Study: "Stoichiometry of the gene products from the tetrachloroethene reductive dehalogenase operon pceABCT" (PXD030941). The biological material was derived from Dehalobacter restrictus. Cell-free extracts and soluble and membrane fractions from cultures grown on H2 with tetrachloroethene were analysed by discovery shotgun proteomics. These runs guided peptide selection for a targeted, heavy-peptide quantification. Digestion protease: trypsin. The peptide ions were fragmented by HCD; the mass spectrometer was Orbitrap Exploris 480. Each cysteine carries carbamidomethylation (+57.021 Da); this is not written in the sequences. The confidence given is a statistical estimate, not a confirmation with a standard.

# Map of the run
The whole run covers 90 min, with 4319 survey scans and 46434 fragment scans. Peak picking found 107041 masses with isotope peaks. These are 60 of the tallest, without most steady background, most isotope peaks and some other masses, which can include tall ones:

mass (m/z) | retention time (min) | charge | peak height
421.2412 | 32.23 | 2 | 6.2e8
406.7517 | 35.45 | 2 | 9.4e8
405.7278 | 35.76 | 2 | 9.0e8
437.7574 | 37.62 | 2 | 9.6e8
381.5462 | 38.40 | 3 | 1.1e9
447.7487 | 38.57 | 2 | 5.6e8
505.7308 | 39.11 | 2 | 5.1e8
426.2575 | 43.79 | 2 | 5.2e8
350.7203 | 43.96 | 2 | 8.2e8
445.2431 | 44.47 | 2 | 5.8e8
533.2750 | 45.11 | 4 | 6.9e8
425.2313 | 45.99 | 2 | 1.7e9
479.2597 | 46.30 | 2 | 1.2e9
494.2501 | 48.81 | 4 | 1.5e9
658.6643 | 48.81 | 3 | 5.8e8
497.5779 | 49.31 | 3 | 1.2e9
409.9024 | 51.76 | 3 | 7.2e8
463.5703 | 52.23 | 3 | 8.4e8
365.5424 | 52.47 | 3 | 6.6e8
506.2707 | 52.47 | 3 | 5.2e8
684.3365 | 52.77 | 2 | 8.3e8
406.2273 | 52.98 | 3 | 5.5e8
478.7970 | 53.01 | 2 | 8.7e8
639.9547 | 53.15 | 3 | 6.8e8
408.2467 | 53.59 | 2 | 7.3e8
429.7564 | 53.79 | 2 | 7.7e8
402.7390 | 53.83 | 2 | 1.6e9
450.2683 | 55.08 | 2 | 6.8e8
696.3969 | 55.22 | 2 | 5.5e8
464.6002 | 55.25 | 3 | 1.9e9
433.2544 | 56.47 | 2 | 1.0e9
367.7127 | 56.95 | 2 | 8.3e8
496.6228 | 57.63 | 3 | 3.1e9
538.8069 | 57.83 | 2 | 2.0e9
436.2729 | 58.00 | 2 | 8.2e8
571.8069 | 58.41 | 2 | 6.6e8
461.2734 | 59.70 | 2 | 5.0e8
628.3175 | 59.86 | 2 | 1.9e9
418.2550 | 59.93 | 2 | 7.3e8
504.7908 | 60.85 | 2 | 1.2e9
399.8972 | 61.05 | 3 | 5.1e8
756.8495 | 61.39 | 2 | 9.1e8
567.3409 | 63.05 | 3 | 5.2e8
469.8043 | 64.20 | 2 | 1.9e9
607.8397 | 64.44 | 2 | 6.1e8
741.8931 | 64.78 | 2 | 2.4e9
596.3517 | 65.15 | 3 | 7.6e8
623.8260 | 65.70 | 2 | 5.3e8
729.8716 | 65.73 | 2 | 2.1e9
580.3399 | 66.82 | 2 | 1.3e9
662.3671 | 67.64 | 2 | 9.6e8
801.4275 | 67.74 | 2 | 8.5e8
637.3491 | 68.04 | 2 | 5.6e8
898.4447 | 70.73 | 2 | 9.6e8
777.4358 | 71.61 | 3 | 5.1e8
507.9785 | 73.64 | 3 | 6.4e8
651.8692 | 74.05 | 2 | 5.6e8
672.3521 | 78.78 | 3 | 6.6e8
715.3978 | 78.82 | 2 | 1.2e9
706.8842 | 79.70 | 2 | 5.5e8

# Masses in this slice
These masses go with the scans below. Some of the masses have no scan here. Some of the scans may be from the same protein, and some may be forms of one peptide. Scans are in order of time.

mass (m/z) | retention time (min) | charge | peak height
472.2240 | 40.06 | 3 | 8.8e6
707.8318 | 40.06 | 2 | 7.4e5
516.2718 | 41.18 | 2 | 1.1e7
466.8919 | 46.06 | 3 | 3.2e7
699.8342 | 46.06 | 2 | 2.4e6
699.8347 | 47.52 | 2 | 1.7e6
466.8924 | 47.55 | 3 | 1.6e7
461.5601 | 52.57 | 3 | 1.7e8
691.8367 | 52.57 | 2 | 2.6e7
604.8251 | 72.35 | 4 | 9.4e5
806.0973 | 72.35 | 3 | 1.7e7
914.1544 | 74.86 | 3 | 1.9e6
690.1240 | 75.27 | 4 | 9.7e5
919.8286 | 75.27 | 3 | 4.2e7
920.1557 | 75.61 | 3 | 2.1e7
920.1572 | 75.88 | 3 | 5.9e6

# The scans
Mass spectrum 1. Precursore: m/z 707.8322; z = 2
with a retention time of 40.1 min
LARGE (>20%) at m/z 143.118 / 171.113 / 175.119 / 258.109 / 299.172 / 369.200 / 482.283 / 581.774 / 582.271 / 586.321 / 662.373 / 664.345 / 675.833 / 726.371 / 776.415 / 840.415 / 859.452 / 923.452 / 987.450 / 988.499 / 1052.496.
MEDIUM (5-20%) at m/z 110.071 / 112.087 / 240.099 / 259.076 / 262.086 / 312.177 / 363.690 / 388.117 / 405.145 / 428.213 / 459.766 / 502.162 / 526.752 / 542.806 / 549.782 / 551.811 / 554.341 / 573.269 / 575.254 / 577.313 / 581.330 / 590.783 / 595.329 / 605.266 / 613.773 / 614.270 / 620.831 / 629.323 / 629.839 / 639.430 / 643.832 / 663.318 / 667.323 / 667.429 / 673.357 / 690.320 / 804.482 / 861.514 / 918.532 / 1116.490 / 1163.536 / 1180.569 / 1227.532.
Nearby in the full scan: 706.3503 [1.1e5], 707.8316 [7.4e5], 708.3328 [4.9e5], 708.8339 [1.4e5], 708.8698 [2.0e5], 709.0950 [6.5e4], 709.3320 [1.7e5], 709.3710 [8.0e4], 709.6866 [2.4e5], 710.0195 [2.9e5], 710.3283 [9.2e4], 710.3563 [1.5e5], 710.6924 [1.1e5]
Peak labels:
| m/z | ion |
|---|---|
| 175.12 | y1 +R |
| 312.18 | y2 +H |
| 369.20 | y3 +G |
| 482.28 | y4 +L |
| 629.32 | y5 +M[Oxidation] |
| 726.37 | y6 +P |
| 363.69 | y6^2 |
| 840.42 | y7 +N |
| 987.45 | y8 +M[Oxidation] |
| 1116.49 | y9 +E |
| 171.11 | b2 +GL |
| 299.17 | b3 +Q |
| 428.21 | b4 +E |
| 575.25 | b5 +M[Oxidation] |
| 662.37 | y6-64 |
| 776.42 | y7-64 |
| 923.45 | y8-64 |
| 1052.50 | y9-64 |
| 1227.53 | y10-17 |
| 613.77 | y10-18^2 |
| 614.27 | y10-17^2 |
| 143.12 | a2 |
| 675.83 | prec-64^2 |
| 240.10 | int(QE-18) |
| 258.11 | int(QE) |
| 262.09 | int(M[Oxidation]N) |
| 405.15 | int(QEM[Oxidation]) |
| 110.07 | H immonium |
| 112.09 | R-17 immonium |
Possible peptides:
1. GLQEM[Oxidation]NPM[Oxidation]LGHR 0.99
From: Pyruvate, phosphate dikinase (GQ588_03370, A0A857DGC1)

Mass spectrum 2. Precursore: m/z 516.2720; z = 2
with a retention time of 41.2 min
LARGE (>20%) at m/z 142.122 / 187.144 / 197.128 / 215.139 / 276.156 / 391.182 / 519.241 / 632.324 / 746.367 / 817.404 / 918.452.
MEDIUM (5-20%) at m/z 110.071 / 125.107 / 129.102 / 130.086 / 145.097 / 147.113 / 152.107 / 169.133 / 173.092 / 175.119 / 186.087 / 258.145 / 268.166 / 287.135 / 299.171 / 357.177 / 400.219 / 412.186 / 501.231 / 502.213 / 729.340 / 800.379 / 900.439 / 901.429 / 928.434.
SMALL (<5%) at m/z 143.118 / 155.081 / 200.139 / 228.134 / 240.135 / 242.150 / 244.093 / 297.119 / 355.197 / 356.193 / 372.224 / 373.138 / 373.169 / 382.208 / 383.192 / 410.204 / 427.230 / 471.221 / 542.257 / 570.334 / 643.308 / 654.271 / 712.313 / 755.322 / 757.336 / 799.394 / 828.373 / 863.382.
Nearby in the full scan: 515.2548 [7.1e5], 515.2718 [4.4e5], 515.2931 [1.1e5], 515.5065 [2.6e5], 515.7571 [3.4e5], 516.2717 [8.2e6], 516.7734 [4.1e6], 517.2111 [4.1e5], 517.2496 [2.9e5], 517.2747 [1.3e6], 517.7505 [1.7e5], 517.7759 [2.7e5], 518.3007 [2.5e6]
Peak labels:
| m/z | ion |
|---|---|
| 147.11 | y1 +K |
| 276.16 | y2 +E |
| 391.18 | y3 +D |
| 519.24 | y4 +Q |
| 632.32 | y5 +L |
| 746.37 | y6 +N |
| 817.40 | y7 +A |
| 918.45 | y8 +T |
| 215.14 | b2 +LT |
| 400.22 | b4 +AN |
| 129.10 | y1-18 |
| 130.09 | y1-17 |
| 258.15 | y2-18 |
| 373.17 | y3-18 |
| 501.23 | y4-18 |
| 502.21 | y4-17 |
| 729.34 | y6-17 |
| 799.39 | y7-18 |
| 800.38 | y7-17 |
| 900.44 | y8-18 |
| 901.43 | y8-17 |
| 197.13 | b2-18 |
| 268.17 | b3-18 |
| 382.21 | b4-18 |
| 383.19 | b4-17 |
| 187.14 | a2 |
| 372.22 | a4 |
| 145.10 | int(TA-28) |
| 155.08 | int(TA-18) |
| 173.09 | int(TA) |
| 186.09 | int(AN) |
| 200.14 | int(NL-28) |
| 228.13 | int(NL) |
| 242.15 | int(LQ) |
| 244.09 | int(QD) |
| 287.14 | int(TAN) |
| 299.17 | int(ANL) |
| 356.19 | int(NLQ) |
| 357.18 | int(LQD) |
| 373.14 | int(QDE) |
| 427.23 | int(ANLQ) |
| 471.22 | int(NLQD) |
Possible peptides:
1. LTANLQDEK 0.99
From: Pyruvate, phosphate dikinase (GQ588_03370, A0A857DGC1)

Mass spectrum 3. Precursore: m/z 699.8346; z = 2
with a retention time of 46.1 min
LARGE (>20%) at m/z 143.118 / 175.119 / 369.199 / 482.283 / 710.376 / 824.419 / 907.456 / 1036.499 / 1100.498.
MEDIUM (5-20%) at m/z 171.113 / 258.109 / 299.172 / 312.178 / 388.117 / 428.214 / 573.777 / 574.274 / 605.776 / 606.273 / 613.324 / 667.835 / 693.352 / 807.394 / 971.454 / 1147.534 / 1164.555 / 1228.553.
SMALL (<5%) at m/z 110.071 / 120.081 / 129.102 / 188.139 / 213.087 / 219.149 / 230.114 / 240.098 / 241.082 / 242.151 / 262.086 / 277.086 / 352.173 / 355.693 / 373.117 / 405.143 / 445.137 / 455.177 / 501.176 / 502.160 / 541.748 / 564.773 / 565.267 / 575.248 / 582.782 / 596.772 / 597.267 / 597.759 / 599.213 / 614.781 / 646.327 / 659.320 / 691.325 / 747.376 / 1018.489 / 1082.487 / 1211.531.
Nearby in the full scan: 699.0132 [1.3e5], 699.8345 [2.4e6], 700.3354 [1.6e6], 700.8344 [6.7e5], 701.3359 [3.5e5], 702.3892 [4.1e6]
Relative to scan 1, the neutral mass is about 16.00 Da lighter. Shared peaks include that scan's b2, b3, b4, b5, y1, y2, y3 and y4. Shifted by that mass, divided by the ion's charge: scan 1's y5 to 613.32, y6 to 710.38, y6^2 to 355.69, y7 to 824.42, y8 to 971.45.
Peak labels:
| m/z | ion |
|---|---|
| 175.12 | y1 +R |
| 312.18 | y2 +H |
| 369.20 | y3 +G |
| 482.28 | y4 +L |
| 613.32 | y5 +M |
| 710.38 | y6 +P |
| 355.69 | y6^2 |
| 824.42 | y7 +N |
| 971.45 | y8 +M[Oxidation] |
| 1100.50 | y9 +E |
| 1228.55 | y10 +Q |
| 614.78 | y10^2 |
| 171.11 | b2 +GL |
| 299.17 | b3 +Q |
| 428.21 | b4 +E |
| 575.25 | b5 +M[Oxidation] |
| 352.17 | y3-17 |
| 693.35 | y6-17 |
| 807.39 | y7-17 |
| 907.46 | y8-64 |
| 1036.50 | y9-64 |
| 1082.49 | y9-18 |
| 541.75 | y9-18^2 |
| 1164.56 | y10-64 |
| 1211.53 | y10-17 |
| 582.78 | y10-64^2 |
| 605.78 | y10-18^2 |
| 606.27 | y10-17^2 |
| 143.12 | a2 |
| 667.84 | prec-64^2 |
| 691.33 | prec-17^2 |
| 230.11 | int(QE-28) |
| 240.10 | int(QE-18) |
| 242.15 | int(LQ) |
| 258.11 | int(QE) |
| 262.09 | int(M[Oxidation]N) |
| 277.09 | int(EM[Oxidation]) |
| 405.14 | int(QEM[Oxidation]) |
| 110.07 | H immonium |
Possible peptides:
1. GLQEM[Oxidation]NPMLGHR 0.99
From: Pyruvate, phosphate dikinase (GQ588_03370, A0A857DGC1)

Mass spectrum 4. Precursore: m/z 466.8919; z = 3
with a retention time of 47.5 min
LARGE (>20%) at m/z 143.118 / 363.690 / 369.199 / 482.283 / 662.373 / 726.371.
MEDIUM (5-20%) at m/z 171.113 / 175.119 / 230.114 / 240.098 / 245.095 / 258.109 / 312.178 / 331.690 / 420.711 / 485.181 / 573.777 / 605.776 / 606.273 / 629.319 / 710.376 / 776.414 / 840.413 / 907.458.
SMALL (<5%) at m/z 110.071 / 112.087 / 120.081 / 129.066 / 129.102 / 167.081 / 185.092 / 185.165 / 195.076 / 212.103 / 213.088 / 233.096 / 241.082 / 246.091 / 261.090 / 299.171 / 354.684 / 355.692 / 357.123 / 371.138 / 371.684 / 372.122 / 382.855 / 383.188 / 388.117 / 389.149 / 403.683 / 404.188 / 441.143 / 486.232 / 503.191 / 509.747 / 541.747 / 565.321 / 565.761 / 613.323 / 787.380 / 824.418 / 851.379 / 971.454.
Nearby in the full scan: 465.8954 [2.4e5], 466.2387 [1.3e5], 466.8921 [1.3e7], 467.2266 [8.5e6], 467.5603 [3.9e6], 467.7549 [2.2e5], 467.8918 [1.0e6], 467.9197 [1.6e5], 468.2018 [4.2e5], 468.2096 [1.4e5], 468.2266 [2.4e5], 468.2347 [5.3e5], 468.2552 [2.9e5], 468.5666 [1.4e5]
The same neutral mass as scan 3, at another charge. A modification may sit on another residue here, which would move the fragments between the two sites. Recurring here: that scan's b2, b3, y1, y2, y3, y4 and y8.
Peak labels:
| m/z | ion |
|---|---|
| 175.12 | y1 +R |
| 312.18 | y2 +H |
| 369.20 | y3 +G |
| 482.28 | y4 +L |
| 629.32 | y5 +M[Oxidation] |
| 726.37 | y6 +P |
| 363.69 | y6^2 |
| 840.41 | y7 +N |
| 420.71 | y7^2 |
| 971.45 | y8 +M |
| 486.23 | y8^2 |
| 171.11 | b2 +GL |
| 299.17 | b3 +Q |
| 565.32 | y5-64 |
| 662.37 | y6-64 |
| 331.69 | y6-64^2 |
| 776.41 | y7-64 |
| 907.46 | y8-64 |
| 541.75 | y9-18^2 |
| 605.78 | y10-18^2 |
| 606.27 | y10-17^2 |
| 143.12 | a2 |
| 212.10 | int(NP) |
| 230.11 | int(QE-28) |
| 233.10 | int(EM-28) |
| 240.10 | int(QE-18) |
| 245.10 | int(PM[Oxidation]) |
| 246.09 | int(MN) |
| 258.11 | int(QE) |
| 261.09 | int(EM) |
| 371.14 | int(QEM-18) |
| 389.15 | int(QEM) |
| 503.19 | int(QEMN) |
| 110.07 | H immonium |
| 112.09 | R-17 immonium |
Possible peptides:
1. GLQEMNPM[Oxidation]LGHR 0.95
From: Pyruvate, phosphate dikinase (GQ588_03370, A0A857DGC1)

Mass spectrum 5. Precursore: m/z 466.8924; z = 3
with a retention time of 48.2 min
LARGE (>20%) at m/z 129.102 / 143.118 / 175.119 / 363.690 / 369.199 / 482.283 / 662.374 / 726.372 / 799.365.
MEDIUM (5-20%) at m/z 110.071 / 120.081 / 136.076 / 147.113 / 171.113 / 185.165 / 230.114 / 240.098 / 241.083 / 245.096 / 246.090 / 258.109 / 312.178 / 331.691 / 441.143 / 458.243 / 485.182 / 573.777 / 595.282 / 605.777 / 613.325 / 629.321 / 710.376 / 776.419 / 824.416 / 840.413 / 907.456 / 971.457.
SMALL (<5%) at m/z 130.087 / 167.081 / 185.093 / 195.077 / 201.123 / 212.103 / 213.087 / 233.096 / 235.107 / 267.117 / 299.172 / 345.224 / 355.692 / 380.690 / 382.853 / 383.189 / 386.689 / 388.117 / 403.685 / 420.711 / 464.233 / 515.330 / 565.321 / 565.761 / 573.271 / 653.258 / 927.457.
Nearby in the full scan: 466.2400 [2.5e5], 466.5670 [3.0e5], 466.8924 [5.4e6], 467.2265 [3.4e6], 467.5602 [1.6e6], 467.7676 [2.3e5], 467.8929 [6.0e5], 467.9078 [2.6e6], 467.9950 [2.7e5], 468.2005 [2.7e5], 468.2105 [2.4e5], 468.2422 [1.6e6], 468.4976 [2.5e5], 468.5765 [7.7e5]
The same neutral mass as scan 3, at another charge, but 2 min later. A modification may sit on another residue here, which would move the fragments between the two sites. The peaks in common include scan 3's b2, b3, y1, y2, y3, y4 and y8.
Peak labels:
| m/z | ion |
|---|---|
| 175.12 | y1 +R |
| 312.18 | y2 +H |
| 369.20 | y3 +G |
| 482.28 | y4 +L |
| 629.32 | y5 +M[Oxidation] |
| 726.37 | y6 +P |
| 363.69 | y6^2 |
| 840.41 | y7 +N |
| 420.71 | y7^2 |
| 971.46 | y8 +M |
| 171.11 | b2 +GL |
| 299.17 | b3 +Q |
| 565.32 | y5-64 |
| 662.37 | y6-64 |
| 331.69 | y6-64^2 |
| 776.42 | y7-64 |
| 907.46 | y8-64 |
| 605.78 | y10-18^2 |
| 143.12 | a2 |
| 212.10 | int(NP) |
| 230.11 | int(QE-28) |
| 240.10 | int(QE-18) |
| 245.10 | int(PM[Oxidation]) |
| 246.09 | int(MN) |
| 258.11 | int(QE) |
| 110.07 | H immonium |
Possible peptides:
1. GLQEMNPM[Oxidation]LGHR 0.90
2. GLQEM[Oxidation]NPMLGHR 0.05
From: Pyruvate, phosphate dikinase (GQ588_03370, A0A857DGC1)

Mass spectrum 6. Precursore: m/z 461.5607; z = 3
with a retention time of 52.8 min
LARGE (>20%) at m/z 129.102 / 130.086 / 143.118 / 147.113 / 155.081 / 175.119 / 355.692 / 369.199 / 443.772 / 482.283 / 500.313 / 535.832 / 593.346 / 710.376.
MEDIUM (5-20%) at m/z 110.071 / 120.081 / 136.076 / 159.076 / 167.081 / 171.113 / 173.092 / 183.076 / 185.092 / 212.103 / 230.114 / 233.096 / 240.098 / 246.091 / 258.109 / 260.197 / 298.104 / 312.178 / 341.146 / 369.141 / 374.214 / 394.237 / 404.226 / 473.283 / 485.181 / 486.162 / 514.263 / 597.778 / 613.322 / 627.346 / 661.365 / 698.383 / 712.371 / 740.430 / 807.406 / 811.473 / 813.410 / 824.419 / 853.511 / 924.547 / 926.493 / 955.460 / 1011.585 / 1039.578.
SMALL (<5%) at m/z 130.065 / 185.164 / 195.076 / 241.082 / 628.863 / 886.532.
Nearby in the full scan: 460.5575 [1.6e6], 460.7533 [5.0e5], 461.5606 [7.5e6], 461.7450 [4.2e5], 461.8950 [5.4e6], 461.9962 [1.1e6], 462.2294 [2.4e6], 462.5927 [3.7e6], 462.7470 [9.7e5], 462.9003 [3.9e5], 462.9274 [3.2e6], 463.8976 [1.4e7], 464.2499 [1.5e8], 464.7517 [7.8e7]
Against scan 4, this peptide measures about 15.99 Da lighter. Recurring here: that scan's b2, y1, y2, y3 and y4. Shifted by that mass, divided by the ion's charge: scan 4's y5 to 613.32, y6 to 710.38, y6^2 to 355.69, y7 to 824.42, y8 to 955.46.
Peak labels:
| m/z | ion |
|---|---|
| 175.12 | y1 +R |
| 312.18 | y2 +H |
| 369.20 | y3 +G |
| 482.28 | y4 +L |
| 613.32 | y5 +M |
| 710.38 | y6 +P |
| 355.69 | y6^2 |
| 824.42 | y7 +N |
| 955.46 | y8 +M |
| 171.11 | b2 +GL |
| 597.78 | y10-18^2 |
| 143.12 | a2 |
| 212.10 | int(NP) |
| 230.11 | int(QE-28) |
| 240.10 | int(QE-18) |
| 246.09 | int(MN) |
| 258.11 | int(QE) |
| 110.07 | H immonium |
Possible peptides:
1. GLQEMNPMLGHR 0.99
From: Pyruvate, phosphate dikinase (GQ588_03370, A0A857DGC1)

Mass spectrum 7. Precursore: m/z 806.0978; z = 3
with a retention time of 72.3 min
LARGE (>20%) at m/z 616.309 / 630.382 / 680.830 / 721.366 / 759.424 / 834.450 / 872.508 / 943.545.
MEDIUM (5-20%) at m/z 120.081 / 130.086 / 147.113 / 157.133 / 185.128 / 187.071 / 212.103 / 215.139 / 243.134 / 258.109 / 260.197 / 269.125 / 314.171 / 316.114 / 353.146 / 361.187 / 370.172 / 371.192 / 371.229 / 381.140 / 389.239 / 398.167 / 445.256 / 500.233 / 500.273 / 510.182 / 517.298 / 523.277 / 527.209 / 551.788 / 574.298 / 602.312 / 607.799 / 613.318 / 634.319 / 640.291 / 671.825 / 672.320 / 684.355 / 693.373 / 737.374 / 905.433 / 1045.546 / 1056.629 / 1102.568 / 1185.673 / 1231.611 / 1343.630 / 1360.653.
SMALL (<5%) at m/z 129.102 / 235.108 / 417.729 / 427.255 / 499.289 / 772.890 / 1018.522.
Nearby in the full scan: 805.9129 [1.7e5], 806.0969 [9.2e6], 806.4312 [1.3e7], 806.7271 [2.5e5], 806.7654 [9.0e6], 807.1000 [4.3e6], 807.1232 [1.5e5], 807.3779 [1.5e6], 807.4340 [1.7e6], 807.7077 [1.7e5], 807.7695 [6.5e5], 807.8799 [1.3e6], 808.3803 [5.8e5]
Peak labels:
| m/z | ion |
|---|---|
| 147.11 | y1 +K |
| 260.20 | y2 +L |
| 389.24 | y3 +E |
| 517.30 | y4 +Q |
| 630.38 | y5 +I |
| 759.42 | y6 +E |
| 872.51 | y7 +L |
| 943.55 | y8 +A |
| 1056.63 | y9 +L |
| 1185.67 | y10 +E |
| 445.26 | b4 |
| 574.30 | b5 +E |
| 721.37 | b6 +F |
| 361.19 | b6^2 |
| 834.45 | b7 +L |
| 417.73 | b7^2 |
| 1045.55 | b9 +PN |
| 523.28 | b9^2 |
| 1102.57 | b10 +G |
| 551.79 | b10^2 |
| 1231.61 | b11 +E |
| 616.31 | b11^2 |
| 1360.65 | b12 +E |
| 680.83 | b12^2 |
| 737.37 | b13^2 +L |
| 772.89 | b14^2 +A |
| 129.10 | y1-18 |
| 130.09 | y1-17 |
| 371.23 | y3-18 |
| 499.29 | y4-18 |
| 500.27 | y4-17 |
| 607.80 | b11-17^2 |
| 1343.63 | b12-17 |
| 671.83 | b12-18^2 |
| 672.32 | b12-17^2 |
| 693.37 | a6 |
| 157.13 | int(LA-28) |
| 185.13 | int(LA) |
| 187.07 | int(GE) |
| 212.10 | int(PN) |
| 215.14 | int(EL-28) |
| 243.13 | int(EL) |
| 258.11 | int(QE) |
| 269.13 | int(PNG) |
| 314.17 | int(ELA) |
| 316.11 | int(GEE) |
| 371.19 | int(EIQ) |
| 398.17 | int(PNGE) |
| 427.26 | int(ELAL) |
| 500.23 | int(EIQE) |
| 527.21 | int(PNGEE) |
| 640.29 | int(PNGEEL) |
| 120.08 | F immonium |
Possible peptides:
1. PPLHEFLPNGEELALEIQELK 0.99
From: Pyruvate, phosphate dikinase (GQ588_03370, A0A857DGC1)

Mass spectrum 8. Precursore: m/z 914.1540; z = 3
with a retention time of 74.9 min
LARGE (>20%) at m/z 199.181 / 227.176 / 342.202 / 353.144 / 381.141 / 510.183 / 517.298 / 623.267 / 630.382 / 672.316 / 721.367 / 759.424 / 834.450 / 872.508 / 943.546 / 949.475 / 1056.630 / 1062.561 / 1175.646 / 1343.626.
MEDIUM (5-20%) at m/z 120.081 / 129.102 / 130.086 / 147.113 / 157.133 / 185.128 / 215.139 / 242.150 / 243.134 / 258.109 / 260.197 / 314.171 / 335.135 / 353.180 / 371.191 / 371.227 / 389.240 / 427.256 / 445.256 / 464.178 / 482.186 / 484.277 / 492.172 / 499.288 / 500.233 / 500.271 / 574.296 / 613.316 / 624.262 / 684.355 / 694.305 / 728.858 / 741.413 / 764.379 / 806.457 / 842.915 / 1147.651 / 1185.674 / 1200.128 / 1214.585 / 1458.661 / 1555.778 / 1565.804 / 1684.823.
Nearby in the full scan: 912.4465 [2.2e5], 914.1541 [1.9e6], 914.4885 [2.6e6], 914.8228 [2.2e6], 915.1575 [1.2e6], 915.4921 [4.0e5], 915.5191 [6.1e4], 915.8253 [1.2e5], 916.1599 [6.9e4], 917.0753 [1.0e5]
Against scan 7, the neutral mass is about 324.17 Da heavier. Shared peaks include scan 7's y3, y4, y5, y6, y7, y8, y9 and y10. Shifted by that mass, divided by the ion's charge: that scan's b11 to 1555.78 (b14 here), b12 to 1684.82 (b15 here), b12^2 to 842.92 (b15^2 here).
Peak labels:
| m/z | ion |
|---|---|
| 147.11 | y1 +K |
| 260.20 | y2 +L |
| 389.24 | y3 +E |
| 517.30 | y4 +Q |
| 630.38 | y5 +I |
| 759.42 | y6 +E |
| 872.51 | y7 +L |
| 943.55 | y8 +A |
| 1056.63 | y9 +L |
| 1185.67 | y10 +E |
| 1565.80 | y14 |
| 1200.13 | y21^2 |
| 227.18 | b2 +LL |
| 342.20 | b3 +D |
| 1062.56 | b9 |
| 1175.65 | b10 +L |
| 1555.78 | b14 |
| 1684.82 | b15 +E |
| 842.92 | b15^2 |
| 129.10 | y1-18 |
| 130.09 | y1-17 |
| 371.23 | y3-18 |
| 499.29 | y4-18 |
| 500.27 | y4-17 |
| 741.41 | y6-18 |
| 199.18 | a2 |
| 1147.65 | a10 |
| 157.13 | int(LA-28) |
| 185.13 | int(LA) |
| 215.14 | int(EL-28) |
| 242.15 | int(IQ) |
| 243.13 | int(EL) |
| 258.11 | int(QE) |
| 314.17 | int(ELA) |
| 353.18 | int(EIQ-18) |
| 371.19 | int(EIQ) |
| 381.14 | int(PN[Ammonia-loss]GE) |
| 427.26 | int(ELAL) |
| 445.26 | int(PPLH) |
| 484.28 | int(LEIQ) |
| 500.23 | int(EIQE) |
| 510.18 | int(PN[Ammonia-loss]GEE) |
| 574.30 | int(PPLHE) |
| 623.27 | int(PN[Ammonia-loss]GEEL) |
| 721.37 | int(PPLHEF) |
| 120.08 | F immonium |
Possible peptides:
1. LLDPPLHEFLPN[Ammonia-loss]GEELALEIQELK 0.70
From: Pyruvate, phosphate dikinase (GQ588_03370, A0A857DGC1), if the peptide is right

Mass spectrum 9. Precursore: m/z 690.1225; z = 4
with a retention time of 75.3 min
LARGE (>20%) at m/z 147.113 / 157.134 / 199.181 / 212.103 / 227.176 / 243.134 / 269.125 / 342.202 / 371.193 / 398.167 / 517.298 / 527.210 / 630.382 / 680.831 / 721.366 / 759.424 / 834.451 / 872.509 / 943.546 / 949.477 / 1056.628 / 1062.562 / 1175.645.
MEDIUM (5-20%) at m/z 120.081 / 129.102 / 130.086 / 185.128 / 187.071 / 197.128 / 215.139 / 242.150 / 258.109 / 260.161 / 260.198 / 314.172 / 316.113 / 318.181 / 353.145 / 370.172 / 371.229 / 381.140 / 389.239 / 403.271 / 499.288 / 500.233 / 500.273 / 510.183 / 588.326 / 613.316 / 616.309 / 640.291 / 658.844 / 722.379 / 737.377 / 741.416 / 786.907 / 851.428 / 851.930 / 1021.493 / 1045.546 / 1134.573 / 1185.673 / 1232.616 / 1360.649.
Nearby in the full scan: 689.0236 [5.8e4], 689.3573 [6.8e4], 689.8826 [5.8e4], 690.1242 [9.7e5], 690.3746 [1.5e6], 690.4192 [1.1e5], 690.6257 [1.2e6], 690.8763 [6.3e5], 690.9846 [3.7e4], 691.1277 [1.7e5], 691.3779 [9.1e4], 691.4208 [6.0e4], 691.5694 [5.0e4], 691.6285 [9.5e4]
Compared with scan 7, this peptide measures about 341.19 Da heavier. The peaks in common include scan 7's y3, y4, y5, y6, y7, y8, y9 and y10. Moved by the same mass, divided by the ion's charge: that scan's b6 to 1062.56 (b9 here), b7 to 1175.65 (b10 here), b7^2 to 588.33 (b10^2 here), b10^2 to 722.38 (b13^2 here), b11^2 to 786.91 (b14^2 here).
Peak labels:
| m/z | ion |
|---|---|
| 147.11 | y1 +K |
| 260.20 | y2 +L |
| 389.24 | y3 +E |
| 517.30 | y4 +Q |
| 630.38 | y5 +I |
| 759.42 | y6 +E |
| 872.51 | y7 +L |
| 943.55 | y8 +A |
| 1056.63 | y9 +L |
| 1185.67 | y10 +E |
| 227.18 | b2 +LL |
| 342.20 | b3 +D |
| 1062.56 | b9 |
| 1175.65 | b10 +L |
| 588.33 | b10^2 |
| 722.38 | b13^2 +PNG |
| 786.91 | b14^2 +E |
| 851.43 | b15^2 +E |
| 129.10 | y1-18 |
| 130.09 | y1-17 |
| 371.23 | y3-18 |
| 499.29 | y4-18 |
| 500.27 | y4-17 |
| 741.42 | y6-18 |
| 199.18 | a2 |
| 157.13 | int(LA-28) |
| 185.13 | int(LA) |
| 187.07 | int(GE) |
| 212.10 | int(PN) |
| 215.14 | int(EL-28) |
| 242.15 | int(IQ) |
| 243.13 | int(EL) |
| 258.11 | int(QE) |
| 269.13 | int(PNG) |
| 314.17 | int(ELA) |
| 316.11 | int(GEE) |
| 371.19 | int(EIQ) |
| 398.17 | int(PNGE) |
| 500.23 | int(EIQE) |
| 527.21 | int(PNGEE) |
| 640.29 | int(PNGEEL) |
| 721.37 | int(PPLHEF) |
| 120.08 | F immonium |
| 851.93 | b15^2+i |
Possible peptides:
1. LLDPPLHEFLPNGEELALEIQELK 0.99
From: Pyruvate, phosphate dikinase (GQ588_03370, A0A857DGC1)

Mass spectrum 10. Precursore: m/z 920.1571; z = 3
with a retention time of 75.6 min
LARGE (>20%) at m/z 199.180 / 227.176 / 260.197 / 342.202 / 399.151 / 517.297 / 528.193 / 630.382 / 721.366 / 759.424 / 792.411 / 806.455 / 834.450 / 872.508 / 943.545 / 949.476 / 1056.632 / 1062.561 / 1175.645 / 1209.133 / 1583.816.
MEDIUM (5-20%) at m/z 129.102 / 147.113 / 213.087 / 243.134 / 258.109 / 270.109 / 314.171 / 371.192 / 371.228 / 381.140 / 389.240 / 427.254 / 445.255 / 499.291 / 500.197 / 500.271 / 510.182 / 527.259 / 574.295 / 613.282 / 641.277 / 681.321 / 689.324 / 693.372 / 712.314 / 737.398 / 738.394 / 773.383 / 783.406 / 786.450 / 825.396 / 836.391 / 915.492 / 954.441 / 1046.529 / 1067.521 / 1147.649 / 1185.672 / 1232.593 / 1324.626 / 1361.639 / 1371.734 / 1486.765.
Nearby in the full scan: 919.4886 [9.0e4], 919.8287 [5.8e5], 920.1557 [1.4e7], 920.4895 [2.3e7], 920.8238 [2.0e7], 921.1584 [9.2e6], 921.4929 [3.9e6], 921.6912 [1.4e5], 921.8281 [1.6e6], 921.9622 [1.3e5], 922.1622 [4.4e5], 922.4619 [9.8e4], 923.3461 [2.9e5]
Compared with scan 9, this peptide measures about 0.99 Da heavier. Shared peaks include scan 9's y3, y4, y5, y6, y7, y8, y9 and y10.
Peak labels:
| m/z | ion |
|---|---|
| 147.11 | y1 +K |
| 260.20 | y2 +L |
| 389.24 | y3 +E |
| 517.30 | y4 +Q |
| 630.38 | y5 +I |
| 759.42 | y6 +E |
| 872.51 | y7 +L |
| 943.55 | y8 +A |
| 1056.63 | y9 +L |
| 1185.67 | y10 +E |
| 1371.73 | y12 +GE |
| 1486.77 | y13 +N[Deamidated] |
| 1583.82 | y14 +P |
| 792.41 | y14^2 |
| 1209.13 | y21^2 |
| 227.18 | b2 +LL |
| 342.20 | b3 +D |
| 786.45 | b7 |
| 915.49 | b8 +E |
| 1062.56 | b9 +F |
| 1175.65 | b10 +L |
| 129.10 | y1-18 |
| 371.23 | y3-18 |
| 499.29 | y4-18 |
| 500.27 | y4-17 |
| 783.41 | y14-18^2 |
| 1046.53 | y18-18^2 |
| 199.18 | a2 |
| 1147.65 | a10 |
| 213.09 | int(DP) |
| 243.13 | int(EL) |
| 258.11 | int(QE) |
| 270.11 | int(PN[Deamidated]G) |
| 314.17 | int(ELA) |
| 371.19 | int(EIQ) |
| 399.15 | int(PN[Deamidated]GE) |
| 427.25 | int(ELAL) |
| 445.26 | int(PPLH) |
| 527.26 | int(LHEF) |
| 528.19 | int(PN[Deamidated]GEE) |
| 574.30 | int(PPLHE) |
| 641.28 | int(PN[Deamidated]GEEL) |
| 721.37 | int(PPLHEF) |
| 737.40 | int(PLHEFL) |
Possible peptides:
1. LLDPPLHEFLPN[Deamidated]GEELALEIQELK 0.99
From: Pyruvate, phosphate dikinase (GQ588_03370, A0A857DGC1)

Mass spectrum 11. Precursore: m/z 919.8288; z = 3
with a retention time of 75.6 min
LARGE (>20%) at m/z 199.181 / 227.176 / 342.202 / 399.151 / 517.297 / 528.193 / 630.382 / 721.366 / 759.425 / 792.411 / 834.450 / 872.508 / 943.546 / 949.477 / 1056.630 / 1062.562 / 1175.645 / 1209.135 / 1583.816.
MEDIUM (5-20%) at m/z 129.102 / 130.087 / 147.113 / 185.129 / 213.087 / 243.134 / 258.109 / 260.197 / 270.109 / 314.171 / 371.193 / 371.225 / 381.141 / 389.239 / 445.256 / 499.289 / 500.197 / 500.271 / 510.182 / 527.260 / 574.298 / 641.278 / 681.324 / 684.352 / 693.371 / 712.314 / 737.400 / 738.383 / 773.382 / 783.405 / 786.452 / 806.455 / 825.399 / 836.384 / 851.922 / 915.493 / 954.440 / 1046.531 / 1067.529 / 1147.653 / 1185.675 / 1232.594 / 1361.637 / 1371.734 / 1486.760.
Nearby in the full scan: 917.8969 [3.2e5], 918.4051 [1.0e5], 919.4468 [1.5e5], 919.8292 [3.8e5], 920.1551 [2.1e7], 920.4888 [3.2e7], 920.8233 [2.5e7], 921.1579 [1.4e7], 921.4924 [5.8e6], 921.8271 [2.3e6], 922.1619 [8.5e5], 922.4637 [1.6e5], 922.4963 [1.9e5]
Same neutral mass as scan 9, in a different charge state and at about the same time. Shared peaks include that scan's y3, y4, y5, y6, y7, y8, y9 and y10.
Peak labels:
| m/z | ion |
|---|---|
| 147.11 | y1 +K |
| 260.20 | y2 +L |
| 389.24 | y3 +E |
| 517.30 | y4 +Q |
| 630.38 | y5 +I |
| 759.43 | y6 +E |
| 872.51 | y7 +L |
| 943.55 | y8 +A |
| 1056.63 | y9 +L |
| 1185.68 | y10 +E |
| 1371.73 | y12 +GE |
| 227.18 | b2 +LL |
| 342.20 | b3 +D |
| 786.45 | b7 |
| 915.49 | b8 +E |
| 1062.56 | b9 +F |
| 1175.65 | b10 +L |
| 129.10 | y1-18 |
| 130.09 | y1-17 |
| 371.23 | y3-18 |
| 499.29 | y4-18 |
| 500.27 | y4-17 |
| 783.41 | y14-17^2 |
| 1046.53 | y18-17^2 |
| 199.18 | a2 |
| 1147.65 | a10 |
| 185.13 | int(LA) |
| 213.09 | int(DP) |
| 243.13 | int(EL) |
| 258.11 | int(QE) |
| 314.17 | int(ELA) |
| 371.19 | int(EIQ) |
| 445.26 | int(PPLH) |
| 527.26 | int(LHEF) |
| 574.30 | int(PPLHE) |
| 721.37 | int(PPLHEF) |
| 737.40 | int(PLHEFL) |
Possible peptides:
1. LLDPPLHEFLPNGEELALEIQELK 0.99
From: Pyruvate, phosphate dikinase (GQ588_03370, A0A857DGC1)

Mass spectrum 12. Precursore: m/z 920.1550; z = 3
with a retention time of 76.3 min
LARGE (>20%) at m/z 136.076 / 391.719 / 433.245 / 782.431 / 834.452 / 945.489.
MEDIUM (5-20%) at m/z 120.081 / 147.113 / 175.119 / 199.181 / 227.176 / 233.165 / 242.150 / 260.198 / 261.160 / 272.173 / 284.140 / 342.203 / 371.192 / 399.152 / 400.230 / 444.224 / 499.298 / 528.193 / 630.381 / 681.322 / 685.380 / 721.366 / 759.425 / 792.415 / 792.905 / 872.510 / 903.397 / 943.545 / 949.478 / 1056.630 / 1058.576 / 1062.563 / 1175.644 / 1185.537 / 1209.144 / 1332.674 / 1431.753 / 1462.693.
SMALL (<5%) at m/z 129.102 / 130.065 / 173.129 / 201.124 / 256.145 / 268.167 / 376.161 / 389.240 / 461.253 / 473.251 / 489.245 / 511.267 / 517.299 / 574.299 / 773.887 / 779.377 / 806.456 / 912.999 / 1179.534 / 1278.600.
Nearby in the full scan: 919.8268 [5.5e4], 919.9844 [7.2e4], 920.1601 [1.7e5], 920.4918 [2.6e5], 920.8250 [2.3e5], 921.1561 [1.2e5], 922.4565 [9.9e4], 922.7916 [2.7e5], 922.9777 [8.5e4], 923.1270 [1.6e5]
The same precursor as scan 10. Recurring here: scan 10's y4, y5, y6, y7, y8, y9, y14^2 and y21^2.
Peak labels:
| m/z | ion |
|---|---|
| 147.11 | y1 +K |
| 260.20 | y2 +L |
| 389.24 | y3 +E |
| 517.30 | y4 +Q |
| 630.38 | y5 +I |
| 759.43 | y6 +E |
| 872.51 | y7 +L |
| 943.55 | y8 +A |
| 1056.63 | y9 +L |
| 792.42 | y14^2 |
| 1209.14 | y21^2 |
| 227.18 | b2 +LL |
| 342.20 | b3 +D |
| 1062.56 | b9 |
| 1175.64 | b10 +L |
| 129.10 | y1-18 |
| 199.18 | a2 |
| 371.19 | int(EIQ) |
| 399.15 | int(PN[Deamidated]GE) |
| 528.19 | int(PN[Deamidated]GEE) |
| 574.30 | int(PPLHE) |
| 721.37 | int(PPLHEF) |
| 120.08 | F immonium |
Possible peptides:
1. LLDPPLHEFLPN[Deamidated]GEELALEIQELK 0.90
From: Pyruvate, phosphate dikinase (GQ588_03370, A0A857DGC1)

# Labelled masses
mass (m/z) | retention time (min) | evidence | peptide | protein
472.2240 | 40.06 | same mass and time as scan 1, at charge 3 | GLQEM[Oxidation]NPM[Oxidation]LGHR | Pyruvate, phosphate dikinase (A0A857DGC1)
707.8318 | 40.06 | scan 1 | GLQEM[Oxidation]NPM[Oxidation]LGHR | Pyruvate, phosphate dikinase (A0A857DGC1)
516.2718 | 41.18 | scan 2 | LTANLQDEK | Pyruvate, phosphate dikinase (A0A857DGC1)
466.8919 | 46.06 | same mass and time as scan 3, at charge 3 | GLQEM[Oxidation]NPMLGHR | Pyruvate, phosphate dikinase (A0A857DGC1)
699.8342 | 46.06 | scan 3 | GLQEM[Oxidation]NPMLGHR | Pyruvate, phosphate dikinase (A0A857DGC1)
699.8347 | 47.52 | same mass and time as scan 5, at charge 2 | GLQEMNPM[Oxidation]LGHR (site uncertain) | Pyruvate, phosphate dikinase (A0A857DGC1)
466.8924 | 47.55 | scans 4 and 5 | GLQEMNPM[Oxidation]LGHR | Pyruvate, phosphate dikinase (A0A857DGC1)
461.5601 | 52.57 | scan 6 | GLQEMNPMLGHR | Pyruvate, phosphate dikinase (A0A857DGC1)
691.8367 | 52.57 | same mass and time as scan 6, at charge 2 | GLQEMNPMLGHR | Pyruvate, phosphate dikinase (A0A857DGC1)
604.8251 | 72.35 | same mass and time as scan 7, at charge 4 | PPLHEFLPNGEELALEIQELK | Pyruvate, phosphate dikinase (A0A857DGC1)
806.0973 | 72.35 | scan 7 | PPLHEFLPNGEELALEIQELK | Pyruvate, phosphate dikinase (A0A857DGC1)
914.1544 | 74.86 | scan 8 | LLDPPLHEFLPN[Ammonia-loss]GEELALEIQELK (uncertain) | Pyruvate, phosphate dikinase (A0A857DGC1), if the peptide is right
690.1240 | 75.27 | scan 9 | LLDPPLHEFLPNGEELALEIQELK | Pyruvate, phosphate dikinase (A0A857DGC1)
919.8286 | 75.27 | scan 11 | LLDPPLHEFLPNGEELALEIQELK | Pyruvate, phosphate dikinase (A0A857DGC1)
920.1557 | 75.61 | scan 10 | LLDPPLHEFLPN[Deamidated]GEELALEIQELK | Pyruvate, phosphate dikinase (A0A857DGC1)
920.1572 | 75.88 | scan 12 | LLDPPLHEFLPN[Deamidated]GEELALEIQELK | Pyruvate, phosphate dikinase (A0A857DGC1)

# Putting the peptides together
- Scans 1, 2, 3, 4, 5, 6, 7, 9, 10, 11 and 12: 4 peptides of Pyruvate, phosphate dikinase (GQ588_03370, A0A857DGC1). These scans cover residues 617-649 and 666-677 of its 887 residues. Scan 8 may belong here too.